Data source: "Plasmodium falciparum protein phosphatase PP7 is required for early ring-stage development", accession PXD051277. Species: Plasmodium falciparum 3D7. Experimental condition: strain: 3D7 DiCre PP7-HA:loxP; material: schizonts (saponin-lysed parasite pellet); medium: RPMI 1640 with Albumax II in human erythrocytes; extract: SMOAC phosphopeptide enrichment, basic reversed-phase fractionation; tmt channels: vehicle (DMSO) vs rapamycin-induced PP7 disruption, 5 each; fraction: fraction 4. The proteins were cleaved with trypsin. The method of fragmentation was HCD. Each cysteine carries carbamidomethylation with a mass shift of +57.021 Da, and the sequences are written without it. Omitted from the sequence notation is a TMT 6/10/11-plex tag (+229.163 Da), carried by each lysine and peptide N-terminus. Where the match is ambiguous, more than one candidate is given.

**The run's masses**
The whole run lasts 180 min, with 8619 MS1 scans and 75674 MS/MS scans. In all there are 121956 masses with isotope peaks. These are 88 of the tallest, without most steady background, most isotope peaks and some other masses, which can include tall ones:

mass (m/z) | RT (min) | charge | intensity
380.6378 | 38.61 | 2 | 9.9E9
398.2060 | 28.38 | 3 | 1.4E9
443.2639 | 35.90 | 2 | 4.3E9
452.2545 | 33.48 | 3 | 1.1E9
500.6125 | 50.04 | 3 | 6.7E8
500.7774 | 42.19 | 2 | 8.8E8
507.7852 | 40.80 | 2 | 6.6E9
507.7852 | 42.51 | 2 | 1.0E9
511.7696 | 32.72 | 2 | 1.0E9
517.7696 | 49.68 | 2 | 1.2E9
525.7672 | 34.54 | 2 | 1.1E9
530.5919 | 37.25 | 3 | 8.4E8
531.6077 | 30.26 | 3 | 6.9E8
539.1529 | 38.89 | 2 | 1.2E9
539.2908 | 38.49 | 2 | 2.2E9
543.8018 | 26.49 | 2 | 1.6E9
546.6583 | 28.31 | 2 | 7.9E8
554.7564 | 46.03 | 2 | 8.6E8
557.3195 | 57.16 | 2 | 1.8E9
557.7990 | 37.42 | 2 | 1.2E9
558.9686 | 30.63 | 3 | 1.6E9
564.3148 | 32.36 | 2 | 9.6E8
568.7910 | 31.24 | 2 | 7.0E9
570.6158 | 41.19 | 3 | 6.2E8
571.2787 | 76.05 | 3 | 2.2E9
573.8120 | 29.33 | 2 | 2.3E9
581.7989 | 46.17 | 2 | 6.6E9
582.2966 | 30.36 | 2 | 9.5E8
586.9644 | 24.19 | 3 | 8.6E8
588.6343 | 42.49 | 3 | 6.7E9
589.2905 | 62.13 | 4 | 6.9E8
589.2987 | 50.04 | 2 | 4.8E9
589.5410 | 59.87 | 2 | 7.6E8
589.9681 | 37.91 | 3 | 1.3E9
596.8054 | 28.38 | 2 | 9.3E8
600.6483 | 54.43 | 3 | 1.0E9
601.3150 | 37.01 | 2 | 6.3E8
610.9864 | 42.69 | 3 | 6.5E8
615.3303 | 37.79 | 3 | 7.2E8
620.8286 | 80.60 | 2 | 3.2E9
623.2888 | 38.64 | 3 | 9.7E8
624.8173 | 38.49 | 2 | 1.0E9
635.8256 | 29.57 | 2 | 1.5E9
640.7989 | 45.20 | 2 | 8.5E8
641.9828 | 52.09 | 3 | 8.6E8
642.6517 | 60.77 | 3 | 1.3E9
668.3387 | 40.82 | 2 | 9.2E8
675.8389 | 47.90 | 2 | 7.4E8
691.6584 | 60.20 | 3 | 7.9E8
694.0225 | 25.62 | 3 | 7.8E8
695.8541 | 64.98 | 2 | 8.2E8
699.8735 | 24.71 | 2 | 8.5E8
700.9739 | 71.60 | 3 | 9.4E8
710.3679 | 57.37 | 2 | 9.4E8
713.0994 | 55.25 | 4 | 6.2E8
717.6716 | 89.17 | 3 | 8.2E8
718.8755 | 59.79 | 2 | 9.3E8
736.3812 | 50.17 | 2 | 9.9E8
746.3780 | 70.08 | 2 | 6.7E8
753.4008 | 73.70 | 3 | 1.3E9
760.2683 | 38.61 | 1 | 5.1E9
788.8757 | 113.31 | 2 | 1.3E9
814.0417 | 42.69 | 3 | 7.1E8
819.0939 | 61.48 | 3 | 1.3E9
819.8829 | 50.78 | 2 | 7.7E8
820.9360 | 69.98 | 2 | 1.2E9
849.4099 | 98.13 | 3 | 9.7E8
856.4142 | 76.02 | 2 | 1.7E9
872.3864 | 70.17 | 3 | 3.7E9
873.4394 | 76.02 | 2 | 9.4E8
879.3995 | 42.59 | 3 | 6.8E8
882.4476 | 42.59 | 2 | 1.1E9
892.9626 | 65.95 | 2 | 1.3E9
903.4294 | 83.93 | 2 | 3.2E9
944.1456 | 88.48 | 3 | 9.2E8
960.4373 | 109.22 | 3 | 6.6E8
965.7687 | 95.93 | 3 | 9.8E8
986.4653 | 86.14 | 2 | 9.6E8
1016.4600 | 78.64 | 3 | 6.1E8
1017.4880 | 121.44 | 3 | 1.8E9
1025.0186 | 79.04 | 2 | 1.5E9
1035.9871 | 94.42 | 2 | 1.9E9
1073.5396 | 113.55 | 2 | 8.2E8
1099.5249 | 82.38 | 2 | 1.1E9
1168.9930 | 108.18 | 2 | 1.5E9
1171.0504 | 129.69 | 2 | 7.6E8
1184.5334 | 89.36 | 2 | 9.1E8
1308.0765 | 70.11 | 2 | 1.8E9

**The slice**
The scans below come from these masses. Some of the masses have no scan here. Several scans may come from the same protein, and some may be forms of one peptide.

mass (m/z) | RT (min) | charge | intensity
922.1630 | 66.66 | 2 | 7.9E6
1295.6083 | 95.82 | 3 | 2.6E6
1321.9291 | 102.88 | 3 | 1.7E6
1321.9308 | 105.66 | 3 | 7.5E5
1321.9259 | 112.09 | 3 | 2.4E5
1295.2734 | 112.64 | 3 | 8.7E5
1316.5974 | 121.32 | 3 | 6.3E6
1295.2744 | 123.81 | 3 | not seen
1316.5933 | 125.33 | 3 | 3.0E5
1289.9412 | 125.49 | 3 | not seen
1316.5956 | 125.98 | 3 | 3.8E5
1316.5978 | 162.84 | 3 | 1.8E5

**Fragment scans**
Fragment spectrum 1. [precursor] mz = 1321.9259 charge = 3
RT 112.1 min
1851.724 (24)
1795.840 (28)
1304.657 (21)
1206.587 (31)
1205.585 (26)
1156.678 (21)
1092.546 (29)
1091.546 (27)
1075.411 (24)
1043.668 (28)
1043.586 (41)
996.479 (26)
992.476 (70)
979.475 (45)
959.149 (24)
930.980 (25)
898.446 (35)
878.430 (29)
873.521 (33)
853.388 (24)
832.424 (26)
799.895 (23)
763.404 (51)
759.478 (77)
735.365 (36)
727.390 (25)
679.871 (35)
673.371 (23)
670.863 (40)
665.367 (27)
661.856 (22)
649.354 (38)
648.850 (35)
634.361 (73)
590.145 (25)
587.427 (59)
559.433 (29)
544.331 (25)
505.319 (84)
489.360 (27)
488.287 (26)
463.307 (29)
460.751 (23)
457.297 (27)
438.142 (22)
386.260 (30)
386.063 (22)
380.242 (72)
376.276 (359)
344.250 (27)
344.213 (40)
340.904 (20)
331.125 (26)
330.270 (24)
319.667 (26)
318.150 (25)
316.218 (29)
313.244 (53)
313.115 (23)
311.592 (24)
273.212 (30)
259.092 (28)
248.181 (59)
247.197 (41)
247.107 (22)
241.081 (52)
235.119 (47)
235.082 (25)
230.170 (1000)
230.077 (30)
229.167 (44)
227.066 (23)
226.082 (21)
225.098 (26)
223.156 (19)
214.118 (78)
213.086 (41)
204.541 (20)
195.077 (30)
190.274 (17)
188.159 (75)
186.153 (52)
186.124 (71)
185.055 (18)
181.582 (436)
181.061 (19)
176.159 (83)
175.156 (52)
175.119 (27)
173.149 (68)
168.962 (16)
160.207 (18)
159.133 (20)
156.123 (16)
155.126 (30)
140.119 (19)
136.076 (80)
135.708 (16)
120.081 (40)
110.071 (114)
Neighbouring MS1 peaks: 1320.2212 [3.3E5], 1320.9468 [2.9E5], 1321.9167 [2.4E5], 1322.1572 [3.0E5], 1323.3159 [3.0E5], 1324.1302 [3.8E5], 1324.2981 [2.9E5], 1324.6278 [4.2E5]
Proposed sequence: KGDNTS[Phospho]LSDM[Oxidation]EEEY[Phospho]VNVNVNVNDEEEK [doubtful, 35%]; alternatively KGDNT[Phospho]SLSDM[Oxidation]EEEY[Phospho]VNVNVNVNDEEEK [doubtful, 25%]; alternatively KGDNTSLS[Phospho]DM[Oxidation]EEEY[Phospho]VNVNVNVNDEEEK [doubtful, 20%]; alternatively KGDNTS[Phospho]LS[Phospho]DM[Oxidation]EEEYVNVNVNVNDEEEK [doubtful, 10%]
From: Myosin E, putative (PF3D7_0613900, C6KSY1)
Explained peaks (top candidate): immonium Y = 136.076 | cleaved tag = 230.170 | int. DNT-H2O = 313.115 | int. DNT = 331.125 | y_1 = 376.276 | b_3²⁺ = 380.242 | y_2-NH3 = 488.287 | y_2 = 505.319 | a_1 = 559.433 | b_1 = 587.427 | y_3 = 634.361 | b_9-H3PO4²⁺ = 679.871 | b_3 = 759.478 | y_4 = 763.404 | b_4 = 873.521 | y_5 = 878.430 | y_6 = 992.476 | b_6-H3PO4 = 1043.586 | y_7 = 1091.546 | y_7 M+1 = 1092.546 | b_7-H3PO4 = 1156.678 | y_8 = 1205.585 | y_8 M+1 = 1206.587 | y_9 = 1304.657

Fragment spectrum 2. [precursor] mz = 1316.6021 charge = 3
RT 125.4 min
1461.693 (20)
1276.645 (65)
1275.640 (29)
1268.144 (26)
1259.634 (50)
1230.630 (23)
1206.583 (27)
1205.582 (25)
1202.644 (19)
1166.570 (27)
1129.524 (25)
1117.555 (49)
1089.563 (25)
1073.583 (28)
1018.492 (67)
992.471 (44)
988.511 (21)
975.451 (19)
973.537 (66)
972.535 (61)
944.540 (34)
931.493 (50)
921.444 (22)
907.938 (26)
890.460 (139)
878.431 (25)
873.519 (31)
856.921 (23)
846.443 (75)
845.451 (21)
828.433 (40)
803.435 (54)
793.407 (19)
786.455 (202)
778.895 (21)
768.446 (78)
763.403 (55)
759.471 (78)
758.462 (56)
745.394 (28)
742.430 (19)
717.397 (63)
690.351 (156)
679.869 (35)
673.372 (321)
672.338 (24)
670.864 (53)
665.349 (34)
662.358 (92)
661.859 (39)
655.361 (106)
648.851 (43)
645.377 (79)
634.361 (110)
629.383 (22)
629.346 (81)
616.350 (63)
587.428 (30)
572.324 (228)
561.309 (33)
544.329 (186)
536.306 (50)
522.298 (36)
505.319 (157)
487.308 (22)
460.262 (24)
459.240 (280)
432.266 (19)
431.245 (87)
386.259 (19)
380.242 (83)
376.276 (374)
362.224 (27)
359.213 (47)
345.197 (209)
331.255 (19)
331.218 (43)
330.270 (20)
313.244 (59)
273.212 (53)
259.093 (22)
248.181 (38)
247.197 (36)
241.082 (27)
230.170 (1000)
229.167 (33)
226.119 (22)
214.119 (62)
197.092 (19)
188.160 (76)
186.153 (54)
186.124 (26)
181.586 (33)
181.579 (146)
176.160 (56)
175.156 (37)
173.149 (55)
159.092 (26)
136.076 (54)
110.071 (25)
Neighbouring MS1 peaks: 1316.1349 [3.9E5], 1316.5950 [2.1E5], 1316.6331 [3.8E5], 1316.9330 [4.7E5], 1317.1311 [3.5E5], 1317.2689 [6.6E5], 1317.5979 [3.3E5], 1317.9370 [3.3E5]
Proposed sequence: KGDNTS[Phospho]LSDMEEEY[Phospho]VNVNVNVNDEEEK [doubtful, 25%]; alternatively KGDNT[Phospho]SLSDMEEEY[Phospho]VNVNVNVNDEEEK [doubtful, 20%]; alternatively KGDNTS[Phospho]LS[Phospho]DMEEEYVNVNVNVNDEEEK [doubtful, 20%]; alternatively KGDNT[Phospho]SLS[Phospho]DMEEEYVNVNVNVNDEEEK [doubtful, 15%]
From: Myosin E, putative (PF3D7_0613900, C6KSY1)
Explained peaks (top candidate): immonium Y = 136.076 | cleaved tag = 230.170 | y_1 = 376.276 | b_3²⁺ = 380.242 | y_2-H2O = 487.308 | y_2 = 505.319 | b_6-H3PO4²⁺ = 522.298 | b_1 = 587.428 | y_3-H2O = 616.350 | y_3 = 634.361 | b_9-H3PO4²⁺ = 679.869 | y_4-H2O = 745.394 | b_3 = 759.471 | y_4 = 763.403 | b_4 = 873.519 | y_5 = 878.431 | y_6-NH3 = 975.451 | y_6 = 992.471 | y_8 = 1205.582 | y_8 M+1 = 1206.583

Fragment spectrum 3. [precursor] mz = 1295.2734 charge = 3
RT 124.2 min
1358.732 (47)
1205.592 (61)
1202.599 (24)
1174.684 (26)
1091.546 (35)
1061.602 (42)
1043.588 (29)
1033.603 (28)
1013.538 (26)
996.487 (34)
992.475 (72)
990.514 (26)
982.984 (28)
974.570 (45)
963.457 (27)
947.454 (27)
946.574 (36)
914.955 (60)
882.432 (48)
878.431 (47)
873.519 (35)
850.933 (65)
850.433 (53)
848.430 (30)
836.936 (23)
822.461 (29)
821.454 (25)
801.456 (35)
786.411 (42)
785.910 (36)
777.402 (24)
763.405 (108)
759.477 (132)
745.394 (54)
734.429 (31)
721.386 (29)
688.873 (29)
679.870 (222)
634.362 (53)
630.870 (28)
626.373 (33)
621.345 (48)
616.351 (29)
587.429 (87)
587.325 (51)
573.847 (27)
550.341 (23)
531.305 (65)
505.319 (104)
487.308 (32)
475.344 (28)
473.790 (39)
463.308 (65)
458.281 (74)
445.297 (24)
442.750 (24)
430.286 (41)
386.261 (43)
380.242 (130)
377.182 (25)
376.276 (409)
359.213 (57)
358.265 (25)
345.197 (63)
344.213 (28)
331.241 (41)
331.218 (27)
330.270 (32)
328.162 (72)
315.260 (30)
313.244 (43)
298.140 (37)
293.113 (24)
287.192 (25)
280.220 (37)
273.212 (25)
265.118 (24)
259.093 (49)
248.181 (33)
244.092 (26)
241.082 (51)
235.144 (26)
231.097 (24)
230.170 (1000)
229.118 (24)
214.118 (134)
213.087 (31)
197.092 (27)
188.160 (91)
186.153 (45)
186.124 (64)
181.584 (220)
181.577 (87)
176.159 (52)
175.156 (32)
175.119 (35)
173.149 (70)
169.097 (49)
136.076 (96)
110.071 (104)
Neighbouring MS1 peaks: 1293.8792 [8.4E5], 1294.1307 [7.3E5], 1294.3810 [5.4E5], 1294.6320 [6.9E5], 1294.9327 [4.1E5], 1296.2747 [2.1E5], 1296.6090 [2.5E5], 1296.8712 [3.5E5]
Proposed sequence: KGDNTSLS[Phospho]DM[Oxidation]EEEYVNVNVNVNDEEEK [confident, 99%]
From: Myosin E, putative (PF3D7_0613900, C6KSY1)
Explained peaks: immonium Y = 136.076 | cleaved tag = 230.170 | int. NVN = 328.162 | y_1-H2O = 358.265 | y_1 = 376.276 | int. YVN = 377.182 | b_3²⁺ = 380.242 | y_2-H2O = 487.308 | y_2 = 505.319 | b_6²⁺ = 531.305 | b_1 = 587.429 | y_3-H2O = 616.351 | y_3 = 634.362 | b_9-H3PO4²⁺ = 679.870 | y_4-H2O = 745.394 | b_3 = 759.477 | y_4 = 763.405 | b_4 = 873.519 | y_5 = 878.431 | b_12-H3PO4²⁺ = 882.432 | a_5 = 946.574 | b_5 = 974.570 | y_6 = 992.475 | a_6 = 1033.603 | b_6-H2O = 1043.588 | b_6 = 1061.602 | y_7 = 1091.546 | b_7 = 1174.684 | y_8 = 1205.592 | b_9-H3PO4 = 1358.732

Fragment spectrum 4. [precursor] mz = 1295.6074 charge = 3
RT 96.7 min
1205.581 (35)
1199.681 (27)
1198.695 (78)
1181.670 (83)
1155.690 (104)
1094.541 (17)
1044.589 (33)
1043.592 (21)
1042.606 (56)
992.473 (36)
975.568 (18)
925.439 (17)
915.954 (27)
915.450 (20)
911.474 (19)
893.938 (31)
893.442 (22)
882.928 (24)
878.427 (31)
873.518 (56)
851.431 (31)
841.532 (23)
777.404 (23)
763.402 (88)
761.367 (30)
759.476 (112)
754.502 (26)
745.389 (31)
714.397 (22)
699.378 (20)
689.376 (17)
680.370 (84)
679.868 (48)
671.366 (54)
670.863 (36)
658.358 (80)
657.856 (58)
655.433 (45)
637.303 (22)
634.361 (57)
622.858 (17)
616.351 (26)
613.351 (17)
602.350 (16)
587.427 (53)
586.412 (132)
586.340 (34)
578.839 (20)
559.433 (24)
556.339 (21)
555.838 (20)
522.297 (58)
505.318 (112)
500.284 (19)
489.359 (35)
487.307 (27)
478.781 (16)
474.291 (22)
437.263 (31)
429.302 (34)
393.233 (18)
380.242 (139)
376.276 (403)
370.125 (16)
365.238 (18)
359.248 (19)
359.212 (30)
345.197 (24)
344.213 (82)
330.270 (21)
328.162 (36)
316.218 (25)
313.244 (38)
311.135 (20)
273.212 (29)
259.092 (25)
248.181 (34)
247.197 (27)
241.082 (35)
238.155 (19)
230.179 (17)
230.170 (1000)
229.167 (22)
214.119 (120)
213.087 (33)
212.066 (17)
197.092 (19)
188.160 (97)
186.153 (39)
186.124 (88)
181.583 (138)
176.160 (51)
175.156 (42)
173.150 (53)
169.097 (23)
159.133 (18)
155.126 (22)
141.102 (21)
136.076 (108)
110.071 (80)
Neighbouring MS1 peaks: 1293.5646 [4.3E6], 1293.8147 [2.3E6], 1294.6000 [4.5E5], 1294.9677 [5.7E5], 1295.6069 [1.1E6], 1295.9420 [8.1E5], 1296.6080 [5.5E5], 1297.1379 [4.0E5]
Proposed sequence: KGDNT[Phospho]SLSDM[Oxidation]EEEYVNVNVNVNDEEEK picked at isotope +1 [leaning, 75%]; alternatively KGDNTS[Phospho]LSDM[Oxidation]EEEYVNVNVNVNDEEEK picked at isotope +1 [doubtful, 20%]
From: Myosin E, putative (PF3D7_0613900, C6KSY1)
Explained peaks (top candidate): immonium Y = 136.076 | cleaved tag = 230.170 | int. NVN = 328.162 | y_1-NH3 = 359.248 | y_1 = 376.276 | b_3²⁺ = 380.242 | b_4²⁺ = 437.263 | b_5-H3PO4²⁺ = 478.781 | y_2-H2O = 487.307 | y_2 = 505.318 | b_6-H3PO4²⁺ = 522.297 | a_1 = 559.433 | b_7-H3PO4²⁺ = 578.839 | b_1 = 587.427 | y_3-H2O = 616.351 | y_3 = 634.361 | b_9-H3PO4²⁺ = 679.868 | b_9-H3PO4²⁺ M+1 = 680.370 | y_4-H2O = 745.389 | b_3 = 759.476 | y_4 = 763.402 | b_4 = 873.518 | y_5 = 878.427 | y_6 = 992.473 | b_6-H3PO4 = 1043.592 | b_6-H3PO4 M+1 = 1044.589 | y_8 = 1205.581

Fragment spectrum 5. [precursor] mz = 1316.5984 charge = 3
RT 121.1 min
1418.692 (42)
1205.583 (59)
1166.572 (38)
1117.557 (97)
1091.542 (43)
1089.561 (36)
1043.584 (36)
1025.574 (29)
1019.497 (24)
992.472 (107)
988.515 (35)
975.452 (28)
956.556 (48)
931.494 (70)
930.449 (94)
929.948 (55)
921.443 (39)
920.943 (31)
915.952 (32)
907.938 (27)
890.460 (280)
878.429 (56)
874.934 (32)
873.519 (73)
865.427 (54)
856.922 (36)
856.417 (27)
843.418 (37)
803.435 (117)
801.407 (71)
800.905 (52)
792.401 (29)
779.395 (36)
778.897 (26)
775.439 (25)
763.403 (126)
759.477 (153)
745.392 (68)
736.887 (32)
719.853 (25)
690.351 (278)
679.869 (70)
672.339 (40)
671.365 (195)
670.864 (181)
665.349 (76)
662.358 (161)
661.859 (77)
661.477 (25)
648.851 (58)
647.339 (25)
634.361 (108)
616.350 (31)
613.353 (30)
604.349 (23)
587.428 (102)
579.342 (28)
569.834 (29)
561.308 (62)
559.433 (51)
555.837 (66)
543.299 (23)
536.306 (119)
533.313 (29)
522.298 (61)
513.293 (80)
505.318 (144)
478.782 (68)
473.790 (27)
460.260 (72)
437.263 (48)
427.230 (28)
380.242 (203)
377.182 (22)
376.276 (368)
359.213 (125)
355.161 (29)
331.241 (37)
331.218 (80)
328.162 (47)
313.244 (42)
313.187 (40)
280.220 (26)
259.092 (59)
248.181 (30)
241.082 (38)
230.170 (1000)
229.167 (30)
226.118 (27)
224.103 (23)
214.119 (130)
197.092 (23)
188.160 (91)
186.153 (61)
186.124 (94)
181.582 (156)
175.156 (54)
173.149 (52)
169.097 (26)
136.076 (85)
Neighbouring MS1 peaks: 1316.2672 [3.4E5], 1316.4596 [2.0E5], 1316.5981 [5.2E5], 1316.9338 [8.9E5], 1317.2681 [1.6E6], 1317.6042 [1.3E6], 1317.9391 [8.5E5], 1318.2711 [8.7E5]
Relative to scan 3, the neutral mass is about 63.97 Da heavier. Recurring here: that scan's y_1, y_2, y_3, y_4, y_5, y_6, y_7 and y_8.
Proposed sequence: KGDNT[Phospho]SLS[Phospho]DMEEEYVNVNVNVNDEEEK [tentative, 55%]; alternatively KGDNT[Phospho]SLSDMEEEY[Phospho]VNVNVNVNDEEEK [doubtful, 35%]
From: Myosin E, putative (PF3D7_0613900, C6KSY1)
Explained peaks (top candidate): immonium Y = 136.076 | cleaved tag = 230.170 | int. VNV = 313.187 | int. NVN = 328.162 | y_1 = 376.276 | int. YVN = 377.182 | b_3²⁺ = 380.242 | int. VNVN = 427.230 | b_4²⁺ = 437.263 | b_5-H3PO4²⁺ = 478.782 | y_2 = 505.318 | b_6-H3PO4²⁺ = 522.298 | a_1 = 559.433 | b_1 = 587.428 | y_3-H2O = 616.350 | y_3 = 634.361 | b_9-H3PO4²⁺ = 719.853 | y_4-H2O = 745.392 | b_3 = 759.477 | y_4 = 763.403 | b_4 = 873.519 | y_5 = 878.429 | b_5-H3PO4 = 956.556 | y_6-NH3 = 975.452 | y_6 = 992.472 | b_6-H3PO4 = 1043.584 | y_7 = 1091.542 | y_8 = 1205.583 | y_10 = 1418.692

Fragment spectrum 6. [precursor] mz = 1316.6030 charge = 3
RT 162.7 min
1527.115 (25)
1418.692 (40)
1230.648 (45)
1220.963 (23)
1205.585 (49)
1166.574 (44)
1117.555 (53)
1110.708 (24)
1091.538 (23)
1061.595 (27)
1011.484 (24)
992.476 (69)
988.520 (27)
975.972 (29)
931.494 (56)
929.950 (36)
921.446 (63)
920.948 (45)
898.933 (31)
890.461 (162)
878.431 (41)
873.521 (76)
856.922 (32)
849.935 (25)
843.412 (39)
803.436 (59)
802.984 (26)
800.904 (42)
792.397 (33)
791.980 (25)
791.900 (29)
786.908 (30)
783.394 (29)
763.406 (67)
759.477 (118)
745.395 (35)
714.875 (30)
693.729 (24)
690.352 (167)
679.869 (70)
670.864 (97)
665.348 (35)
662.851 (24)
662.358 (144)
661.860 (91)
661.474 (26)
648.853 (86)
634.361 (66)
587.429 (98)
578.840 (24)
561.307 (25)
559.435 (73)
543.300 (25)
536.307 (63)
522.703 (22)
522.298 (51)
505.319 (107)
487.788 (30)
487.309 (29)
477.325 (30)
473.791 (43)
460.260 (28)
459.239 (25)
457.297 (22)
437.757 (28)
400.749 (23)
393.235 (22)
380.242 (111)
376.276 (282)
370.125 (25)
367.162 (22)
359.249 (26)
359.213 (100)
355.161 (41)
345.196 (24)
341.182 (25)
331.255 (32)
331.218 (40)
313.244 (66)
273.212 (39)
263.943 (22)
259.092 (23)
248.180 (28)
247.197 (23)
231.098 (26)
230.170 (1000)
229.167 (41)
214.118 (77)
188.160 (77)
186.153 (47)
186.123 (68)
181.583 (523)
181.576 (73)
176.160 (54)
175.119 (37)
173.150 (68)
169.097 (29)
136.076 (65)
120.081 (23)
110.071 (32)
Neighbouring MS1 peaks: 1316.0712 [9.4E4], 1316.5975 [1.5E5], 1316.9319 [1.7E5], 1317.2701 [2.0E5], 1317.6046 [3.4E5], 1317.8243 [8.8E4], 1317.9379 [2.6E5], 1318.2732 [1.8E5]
Relative to scan 3, this peptide measures about 63.99 Da heavier. Recurring here: that scan's y_1, y_2, y_3, y_4, y_5, y_6, y_7 and y_8.
Proposed sequence: KGDNTS[Phospho]LSDMEEEY[Phospho]VNVNVNVNDEEEK [tentative, 60%]; alternatively KGDNTS[Phospho]LS[Phospho]DMEEEYVNVNVNVNDEEEK [doubtful, 15%]; alternatively KGDNTSLS[Phospho]DMEEEY[Phospho]VNVNVNVNDEEEK [doubtful, 5%]; alternatively KGDNT[Phospho]SLSDMEEEY[Phospho]VNVNVNVNDEEEK [doubtful, 5%]
From: Myosin E, putative (PF3D7_0613900, C6KSY1)
Explained peaks (top candidate): immonium Y = 136.076 | cleaved tag = 230.170 | y_1-NH3 = 359.249 | y_1 = 376.276 | b_3²⁺ = 380.242 | y_2-H2O = 487.309 | b_5²⁺ = 487.788 | y_2 = 505.319 | b_6-H3PO4²⁺ = 522.298 | a_1 = 559.435 | b_7-H3PO4²⁺ = 578.840 | b_1 = 587.429 | y_3 = 634.361 | b_9-H3PO4²⁺ = 679.869 | y_4-H2O = 745.395 | b_3 = 759.477 | y_4 = 763.406 | b_4 = 873.521 | y_5 = 878.431 | y_6 = 992.476 | y_7 = 1091.538 | y_8 = 1205.585 | y_10 = 1418.692

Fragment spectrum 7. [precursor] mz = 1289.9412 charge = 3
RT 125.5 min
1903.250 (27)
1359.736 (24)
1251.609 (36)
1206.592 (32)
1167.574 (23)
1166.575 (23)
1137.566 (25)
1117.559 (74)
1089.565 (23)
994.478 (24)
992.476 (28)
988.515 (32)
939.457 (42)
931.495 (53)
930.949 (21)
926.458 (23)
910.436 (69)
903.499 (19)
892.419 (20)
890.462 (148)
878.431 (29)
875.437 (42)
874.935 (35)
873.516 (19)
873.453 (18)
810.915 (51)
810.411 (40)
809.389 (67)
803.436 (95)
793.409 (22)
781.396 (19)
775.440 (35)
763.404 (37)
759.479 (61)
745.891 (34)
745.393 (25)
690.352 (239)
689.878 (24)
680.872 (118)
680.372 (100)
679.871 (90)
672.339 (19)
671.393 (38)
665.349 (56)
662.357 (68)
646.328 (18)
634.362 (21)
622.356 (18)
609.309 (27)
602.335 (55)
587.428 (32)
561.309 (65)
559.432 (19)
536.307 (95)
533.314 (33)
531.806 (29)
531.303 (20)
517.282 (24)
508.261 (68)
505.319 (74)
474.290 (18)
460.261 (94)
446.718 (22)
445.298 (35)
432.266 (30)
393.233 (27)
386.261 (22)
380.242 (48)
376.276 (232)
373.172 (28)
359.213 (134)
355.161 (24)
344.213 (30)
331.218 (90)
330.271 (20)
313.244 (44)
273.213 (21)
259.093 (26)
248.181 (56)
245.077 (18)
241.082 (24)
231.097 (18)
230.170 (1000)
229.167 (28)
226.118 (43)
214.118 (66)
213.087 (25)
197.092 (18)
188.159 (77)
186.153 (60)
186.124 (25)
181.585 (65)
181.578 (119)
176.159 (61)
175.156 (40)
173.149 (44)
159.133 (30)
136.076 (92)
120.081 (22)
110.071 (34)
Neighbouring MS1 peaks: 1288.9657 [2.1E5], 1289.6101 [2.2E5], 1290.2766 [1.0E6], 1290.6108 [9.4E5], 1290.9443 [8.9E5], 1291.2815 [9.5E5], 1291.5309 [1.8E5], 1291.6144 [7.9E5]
Compared with scan 3, the neutral mass is about 16.00 Da lighter. Recurring here: scan 3's b_4, b_6²⁺, y_1, y_2, y_3, y_4, y_5 and y_6.
Proposed sequence: KGDNTSLS[Phospho]DMEEEYVNVNVNVNDEEEK [leaning, 70%]; alternatively KGDNTS[Phospho]LSDMEEEYVNVNVNVNDEEEK [doubtful, 5%]; alternatively KGDNT[Phospho]SLSDMEEEYVNVNVNVNDEEEK [doubtful, 5%]
From: Myosin E, putative (PF3D7_0613900, C6KSY1)
Explained peaks (top candidate): immonium Y = 136.076 | cleaved tag = 230.170 | y_1 = 376.276 | b_3²⁺ = 380.242 | y_2 = 505.319 | b_6²⁺ = 531.303 | a_1 = 559.432 | b_1 = 587.428 | b_8-H3PO4²⁺ = 622.356 | y_3 = 634.362 | b_9-H3PO4²⁺ = 679.871 | b_9-H3PO4²⁺ M+1 = 680.372 | b_9-H3PO4²⁺ M+2 = 680.872 | y_4-H2O = 745.393 | b_3 = 759.479 | y_4 = 763.404 | b_4 = 873.516 | y_5 = 878.431 | y_6 = 992.476

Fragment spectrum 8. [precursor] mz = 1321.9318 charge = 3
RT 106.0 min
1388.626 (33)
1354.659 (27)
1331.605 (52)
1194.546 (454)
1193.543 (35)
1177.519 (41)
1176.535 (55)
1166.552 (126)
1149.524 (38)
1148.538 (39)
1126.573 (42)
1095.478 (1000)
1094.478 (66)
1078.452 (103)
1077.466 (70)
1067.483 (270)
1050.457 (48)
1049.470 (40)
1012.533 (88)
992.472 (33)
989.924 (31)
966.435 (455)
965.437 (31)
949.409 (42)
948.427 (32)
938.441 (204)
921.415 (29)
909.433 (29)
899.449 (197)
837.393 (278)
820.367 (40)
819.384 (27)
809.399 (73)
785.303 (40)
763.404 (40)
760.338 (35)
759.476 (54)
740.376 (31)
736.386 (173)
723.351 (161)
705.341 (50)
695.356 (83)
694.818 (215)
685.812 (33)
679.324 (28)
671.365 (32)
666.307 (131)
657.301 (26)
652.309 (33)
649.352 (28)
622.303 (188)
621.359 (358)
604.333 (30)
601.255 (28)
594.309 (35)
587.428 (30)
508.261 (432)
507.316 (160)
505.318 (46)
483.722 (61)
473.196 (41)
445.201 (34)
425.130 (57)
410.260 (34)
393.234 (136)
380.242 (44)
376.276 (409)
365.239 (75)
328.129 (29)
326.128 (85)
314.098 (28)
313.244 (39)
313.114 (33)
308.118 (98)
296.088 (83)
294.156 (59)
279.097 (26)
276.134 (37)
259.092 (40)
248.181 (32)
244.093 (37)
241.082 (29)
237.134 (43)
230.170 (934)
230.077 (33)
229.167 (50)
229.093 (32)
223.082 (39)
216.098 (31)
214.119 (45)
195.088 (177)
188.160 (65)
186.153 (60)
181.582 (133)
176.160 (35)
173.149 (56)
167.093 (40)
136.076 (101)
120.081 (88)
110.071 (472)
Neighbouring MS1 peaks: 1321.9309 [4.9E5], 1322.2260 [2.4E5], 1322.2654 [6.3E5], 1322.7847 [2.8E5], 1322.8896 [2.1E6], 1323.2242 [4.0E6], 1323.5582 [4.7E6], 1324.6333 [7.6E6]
Proposed sequence: KGDNTS[Phospho]LS[Phospho]DM[Oxidation]EEEYVNVNVNVNDEEEK [doubtful, 15%]; alternatively KGDNT[Phospho]SLS[Phospho]DM[Oxidation]EEEYVNVNVNVNDEEEK [doubtful, 15%]; alternatively KGDNT[Phospho]S[Phospho]LSDM[Oxidation]EEEYVNVNVNVNDEEEK [doubtful, 10%]; alternatively KGDNTSLS[Phospho]DM[Oxidation]EEEY[Phospho]VNVNVNVNDEEEK [doubtful, 5%]
From: Myosin E, putative (PF3D7_0613900, C6KSY1), if the peptide is right
Explained peaks (top candidate): immonium Y = 136.076 | cleaved tag = 230.170 | y_1 = 376.276 | b_3²⁺ = 380.242 | y_2 = 505.318 | b_1 = 587.428 | b_3 = 759.476 | y_4 = 763.404 | y_6 = 992.472

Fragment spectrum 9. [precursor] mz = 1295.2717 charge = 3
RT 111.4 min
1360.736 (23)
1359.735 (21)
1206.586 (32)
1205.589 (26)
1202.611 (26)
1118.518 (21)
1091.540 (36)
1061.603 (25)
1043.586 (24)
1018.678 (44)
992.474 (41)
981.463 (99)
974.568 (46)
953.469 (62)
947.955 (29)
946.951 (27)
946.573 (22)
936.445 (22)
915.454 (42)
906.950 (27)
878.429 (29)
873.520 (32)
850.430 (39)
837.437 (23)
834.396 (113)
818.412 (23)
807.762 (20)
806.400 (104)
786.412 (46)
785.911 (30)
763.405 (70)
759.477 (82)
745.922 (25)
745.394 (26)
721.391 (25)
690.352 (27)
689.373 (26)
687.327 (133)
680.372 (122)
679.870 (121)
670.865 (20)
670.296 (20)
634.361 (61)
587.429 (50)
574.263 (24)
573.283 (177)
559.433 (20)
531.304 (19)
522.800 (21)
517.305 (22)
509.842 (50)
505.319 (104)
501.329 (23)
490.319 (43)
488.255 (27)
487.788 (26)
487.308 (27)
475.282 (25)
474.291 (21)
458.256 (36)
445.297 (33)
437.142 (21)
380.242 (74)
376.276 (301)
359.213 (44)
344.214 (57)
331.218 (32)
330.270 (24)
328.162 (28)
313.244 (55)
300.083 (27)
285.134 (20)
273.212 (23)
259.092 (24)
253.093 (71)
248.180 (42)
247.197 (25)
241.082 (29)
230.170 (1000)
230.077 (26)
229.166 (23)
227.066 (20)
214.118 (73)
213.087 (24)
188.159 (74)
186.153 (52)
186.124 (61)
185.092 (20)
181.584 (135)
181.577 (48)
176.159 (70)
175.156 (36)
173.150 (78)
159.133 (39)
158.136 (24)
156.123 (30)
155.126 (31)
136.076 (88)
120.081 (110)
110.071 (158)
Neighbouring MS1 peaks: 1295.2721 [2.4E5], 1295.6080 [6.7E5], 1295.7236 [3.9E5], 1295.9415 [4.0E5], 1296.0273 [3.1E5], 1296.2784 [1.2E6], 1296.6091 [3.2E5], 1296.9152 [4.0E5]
The same precursor as scan 3, but 13 min earlier. Recurring here: scan 3's y_1, y_2, y_3, y_4, y_5, y_6, y_7 and y_8.
Proposed sequence: KGDNTSLS[Phospho]DM[Oxidation]EEEYVNVNVNVNDEEEK [confident, 98%]
From: Myosin E, putative (PF3D7_0613900, C6KSY1)
Explained peaks: immonium Y = 136.076 | cleaved tag = 230.170 | int. NVN = 328.162 | y_1 = 376.276 | b_3²⁺ = 380.242 | y_2-H2O = 487.308 | b_5²⁺ = 487.788 | y_2 = 505.319 | b_6²⁺ = 531.304 | a_1 = 559.433 | b_1 = 587.429 | y_3 = 634.361 | b_9-H3PO4²⁺ = 679.870 | b_9-H3PO4²⁺ M+1 = 680.372 | y_4-H2O = 745.394 | b_3 = 759.477 | y_4 = 763.405 | b_4 = 873.520 | y_5 = 878.429 | a_5 = 946.573 | b_13-H3PO4²⁺ = 946.951 | b_5 = 974.568 | y_6 = 992.474 | b_6-H2O = 1043.586 | b_6 = 1061.603 | y_7 = 1091.540 | y_8 = 1205.589 | y_8 M+1 = 1206.586

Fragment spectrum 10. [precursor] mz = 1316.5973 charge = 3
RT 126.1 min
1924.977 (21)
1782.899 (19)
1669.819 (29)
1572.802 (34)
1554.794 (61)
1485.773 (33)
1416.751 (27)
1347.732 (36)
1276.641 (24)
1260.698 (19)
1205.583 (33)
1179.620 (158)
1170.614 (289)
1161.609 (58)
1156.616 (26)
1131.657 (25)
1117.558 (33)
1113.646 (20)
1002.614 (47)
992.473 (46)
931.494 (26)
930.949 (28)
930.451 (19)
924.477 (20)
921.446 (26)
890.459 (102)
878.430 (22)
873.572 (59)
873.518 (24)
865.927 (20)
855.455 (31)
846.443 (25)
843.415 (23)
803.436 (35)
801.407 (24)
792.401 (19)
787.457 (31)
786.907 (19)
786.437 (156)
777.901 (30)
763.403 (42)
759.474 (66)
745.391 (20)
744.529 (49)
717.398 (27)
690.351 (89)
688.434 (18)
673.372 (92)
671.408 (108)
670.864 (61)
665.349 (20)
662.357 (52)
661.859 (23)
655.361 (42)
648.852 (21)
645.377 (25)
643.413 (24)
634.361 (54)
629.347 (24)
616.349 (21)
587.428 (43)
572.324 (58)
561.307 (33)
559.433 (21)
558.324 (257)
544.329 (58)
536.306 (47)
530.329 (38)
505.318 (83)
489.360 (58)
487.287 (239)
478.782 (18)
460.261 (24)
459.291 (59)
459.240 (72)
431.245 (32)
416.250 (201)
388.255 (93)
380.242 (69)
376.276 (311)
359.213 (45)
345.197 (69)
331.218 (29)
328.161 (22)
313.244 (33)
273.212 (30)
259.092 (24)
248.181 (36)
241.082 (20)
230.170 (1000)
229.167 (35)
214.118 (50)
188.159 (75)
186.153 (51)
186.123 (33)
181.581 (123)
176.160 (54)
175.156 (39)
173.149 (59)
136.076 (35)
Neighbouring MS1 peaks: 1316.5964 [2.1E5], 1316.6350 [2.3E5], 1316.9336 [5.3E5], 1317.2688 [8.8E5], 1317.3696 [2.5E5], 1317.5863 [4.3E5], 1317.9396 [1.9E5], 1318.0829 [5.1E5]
Proposed sequence: KGDNT[Phospho]SLS[Phospho]DMEEEYVNVNVNVNDEEEK [tentative, 40%]; alternatively KGDNT[Phospho]S[Phospho]LSDMEEEYVNVNVNVNDEEEK [doubtful, 30%]; alternatively KGDNTS[Phospho]LS[Phospho]DMEEEYVNVNVNVNDEEEK [doubtful, 5%]; alternatively KGDNT[Phospho]SLSDMEEEY[Phospho]VNVNVNVNDEEEK [doubtful, 5%]
From: Myosin E, putative (PF3D7_0613900, C6KSY1)
Explained peaks (top candidate): immonium Y = 136.076 | cleaved tag = 230.170 | y_1 = 376.276 | b_3²⁺ = 380.242 | b_5-H3PO4²⁺ = 478.782 | y_2 = 505.318 | a_1 = 559.433 | b_1 = 587.428 | y_3-H2O = 616.349 | y_3 = 634.361 | y_4-H2O = 745.391 | b_3 = 759.474 | y_4 = 763.403 | b_4 = 873.518 | y_5 = 878.430 | y_6 = 992.473 | y_8 = 1205.583

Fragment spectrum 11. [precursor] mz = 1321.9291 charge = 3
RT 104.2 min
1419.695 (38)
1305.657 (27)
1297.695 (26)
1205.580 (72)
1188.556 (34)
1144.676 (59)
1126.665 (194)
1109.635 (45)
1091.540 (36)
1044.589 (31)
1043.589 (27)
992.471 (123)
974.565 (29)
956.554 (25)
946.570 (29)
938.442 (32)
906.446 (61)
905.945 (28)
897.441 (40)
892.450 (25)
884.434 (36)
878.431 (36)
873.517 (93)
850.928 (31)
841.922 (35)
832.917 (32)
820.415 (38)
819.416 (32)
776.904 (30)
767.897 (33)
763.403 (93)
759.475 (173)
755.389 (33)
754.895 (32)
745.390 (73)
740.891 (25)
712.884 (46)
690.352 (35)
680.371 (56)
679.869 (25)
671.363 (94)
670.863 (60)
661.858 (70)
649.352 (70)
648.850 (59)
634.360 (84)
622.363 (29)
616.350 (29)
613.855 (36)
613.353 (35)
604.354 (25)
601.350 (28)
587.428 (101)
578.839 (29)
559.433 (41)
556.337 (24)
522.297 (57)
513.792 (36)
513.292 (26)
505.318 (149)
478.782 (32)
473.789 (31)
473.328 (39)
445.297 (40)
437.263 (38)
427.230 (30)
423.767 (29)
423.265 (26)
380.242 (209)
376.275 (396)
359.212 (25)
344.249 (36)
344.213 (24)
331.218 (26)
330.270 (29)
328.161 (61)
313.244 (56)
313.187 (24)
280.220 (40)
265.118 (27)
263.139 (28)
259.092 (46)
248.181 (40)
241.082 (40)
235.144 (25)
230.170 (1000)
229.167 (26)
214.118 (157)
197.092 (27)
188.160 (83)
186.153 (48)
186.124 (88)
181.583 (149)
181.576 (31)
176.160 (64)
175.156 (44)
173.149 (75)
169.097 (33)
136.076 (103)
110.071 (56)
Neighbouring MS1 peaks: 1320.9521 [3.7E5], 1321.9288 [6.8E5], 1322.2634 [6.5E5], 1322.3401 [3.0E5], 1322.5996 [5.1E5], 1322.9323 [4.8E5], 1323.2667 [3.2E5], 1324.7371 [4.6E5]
Compared with scan 3, this peptide measures about 79.97 Da heavier. Recurring here: scan 3's y_1, y_2, y_3, y_4, y_5, y_6, y_7 and y_8.
Proposed sequence: KGDNTS[Phospho]LSDM[Oxidation]EEEY[Phospho]VNVNVNVNDEEEK [leaning, 75%]; alternatively KGDNT[Phospho]SLSDM[Oxidation]EEEY[Phospho]VNVNVNVNDEEEK [doubtful, 20%]
From: Myosin E, putative (PF3D7_0613900, C6KSY1)
Explained peaks (top candidate): immonium Y = 136.076 | cleaved tag = 230.170 | int. VNV = 313.187 | int. NVN = 328.161 | y_1 = 376.275 | b_3²⁺ = 380.242 | int. VNVN = 427.230 | b_4²⁺ = 437.263 | b_5-H2O²⁺ = 478.782 | y_2 = 505.318 | b_6-H3PO4²⁺ = 522.297 | a_1 = 559.433 | b_7-H3PO4²⁺ = 578.839 | b_1 = 587.428 | y_3-H2O = 616.350 | y_3 = 634.360 | b_9-H3PO4²⁺ = 679.869 | y_4-H2O = 745.390 | b_3 = 759.475 | y_4 = 763.403 | b_4 = 873.517 | y_5 = 878.431 | a_5 = 946.570 | b_5-H2O = 956.554 | b_5 = 974.565 | y_6 = 992.471 | b_6-H3PO4 = 1043.589 | b_6-H3PO4 M+1 = 1044.589 | y_7 = 1091.540 | y_8-NH3 = 1188.556 | y_8 = 1205.580

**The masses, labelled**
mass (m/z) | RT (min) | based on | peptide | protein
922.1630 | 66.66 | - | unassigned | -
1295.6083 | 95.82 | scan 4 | KGDNT[Phospho]SLSDM[Oxidation]EEEYVNVNVNVNDEEEK picked at isotope +1 (site uncertain) | Myosin E, putative (C6KSY1)
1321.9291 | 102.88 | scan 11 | KGDNTS[Phospho]LSDM[Oxidation]EEEY[Phospho]VNVNVNVNDEEEK (site uncertain) | Myosin E, putative (C6KSY1)
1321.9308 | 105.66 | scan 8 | KGDNTS[Phospho]LS[Phospho]DM[Oxidation]EEEYVNVNVNVNDEEEK (only a guess) | Myosin E, putative (C6KSY1), if the peptide is right
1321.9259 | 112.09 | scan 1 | KGDNTS[Phospho]LSDM[Oxidation]EEEY[Phospho]VNVNVNVNDEEEK (site uncertain) | Myosin E, putative (C6KSY1)
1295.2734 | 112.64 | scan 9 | KGDNTSLS[Phospho]DM[Oxidation]EEEYVNVNVNVNDEEEK | Myosin E, putative (C6KSY1)
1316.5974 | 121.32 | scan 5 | KGDNT[Phospho]SLS[Phospho]DMEEEYVNVNVNVNDEEEK (site uncertain) | Myosin E, putative (C6KSY1)
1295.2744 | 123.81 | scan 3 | KGDNTSLS[Phospho]DM[Oxidation]EEEYVNVNVNVNDEEEK | Myosin E, putative (C6KSY1)
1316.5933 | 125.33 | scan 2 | KGDNTS[Phospho]LSDMEEEY[Phospho]VNVNVNVNDEEEK (site uncertain) | Myosin E, putative (C6KSY1)
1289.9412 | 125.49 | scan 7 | KGDNTSLS[Phospho]DMEEEYVNVNVNVNDEEEK (site uncertain) | Myosin E, putative (C6KSY1)
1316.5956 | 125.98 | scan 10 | KGDNT[Phospho]SLS[Phospho]DMEEEYVNVNVNVNDEEEK (site uncertain) | Myosin E, putative (C6KSY1)
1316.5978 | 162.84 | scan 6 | KGDNTS[Phospho]LSDMEEEY[Phospho]VNVNVNVNDEEEK (site uncertain) | Myosin E, putative (C6KSY1)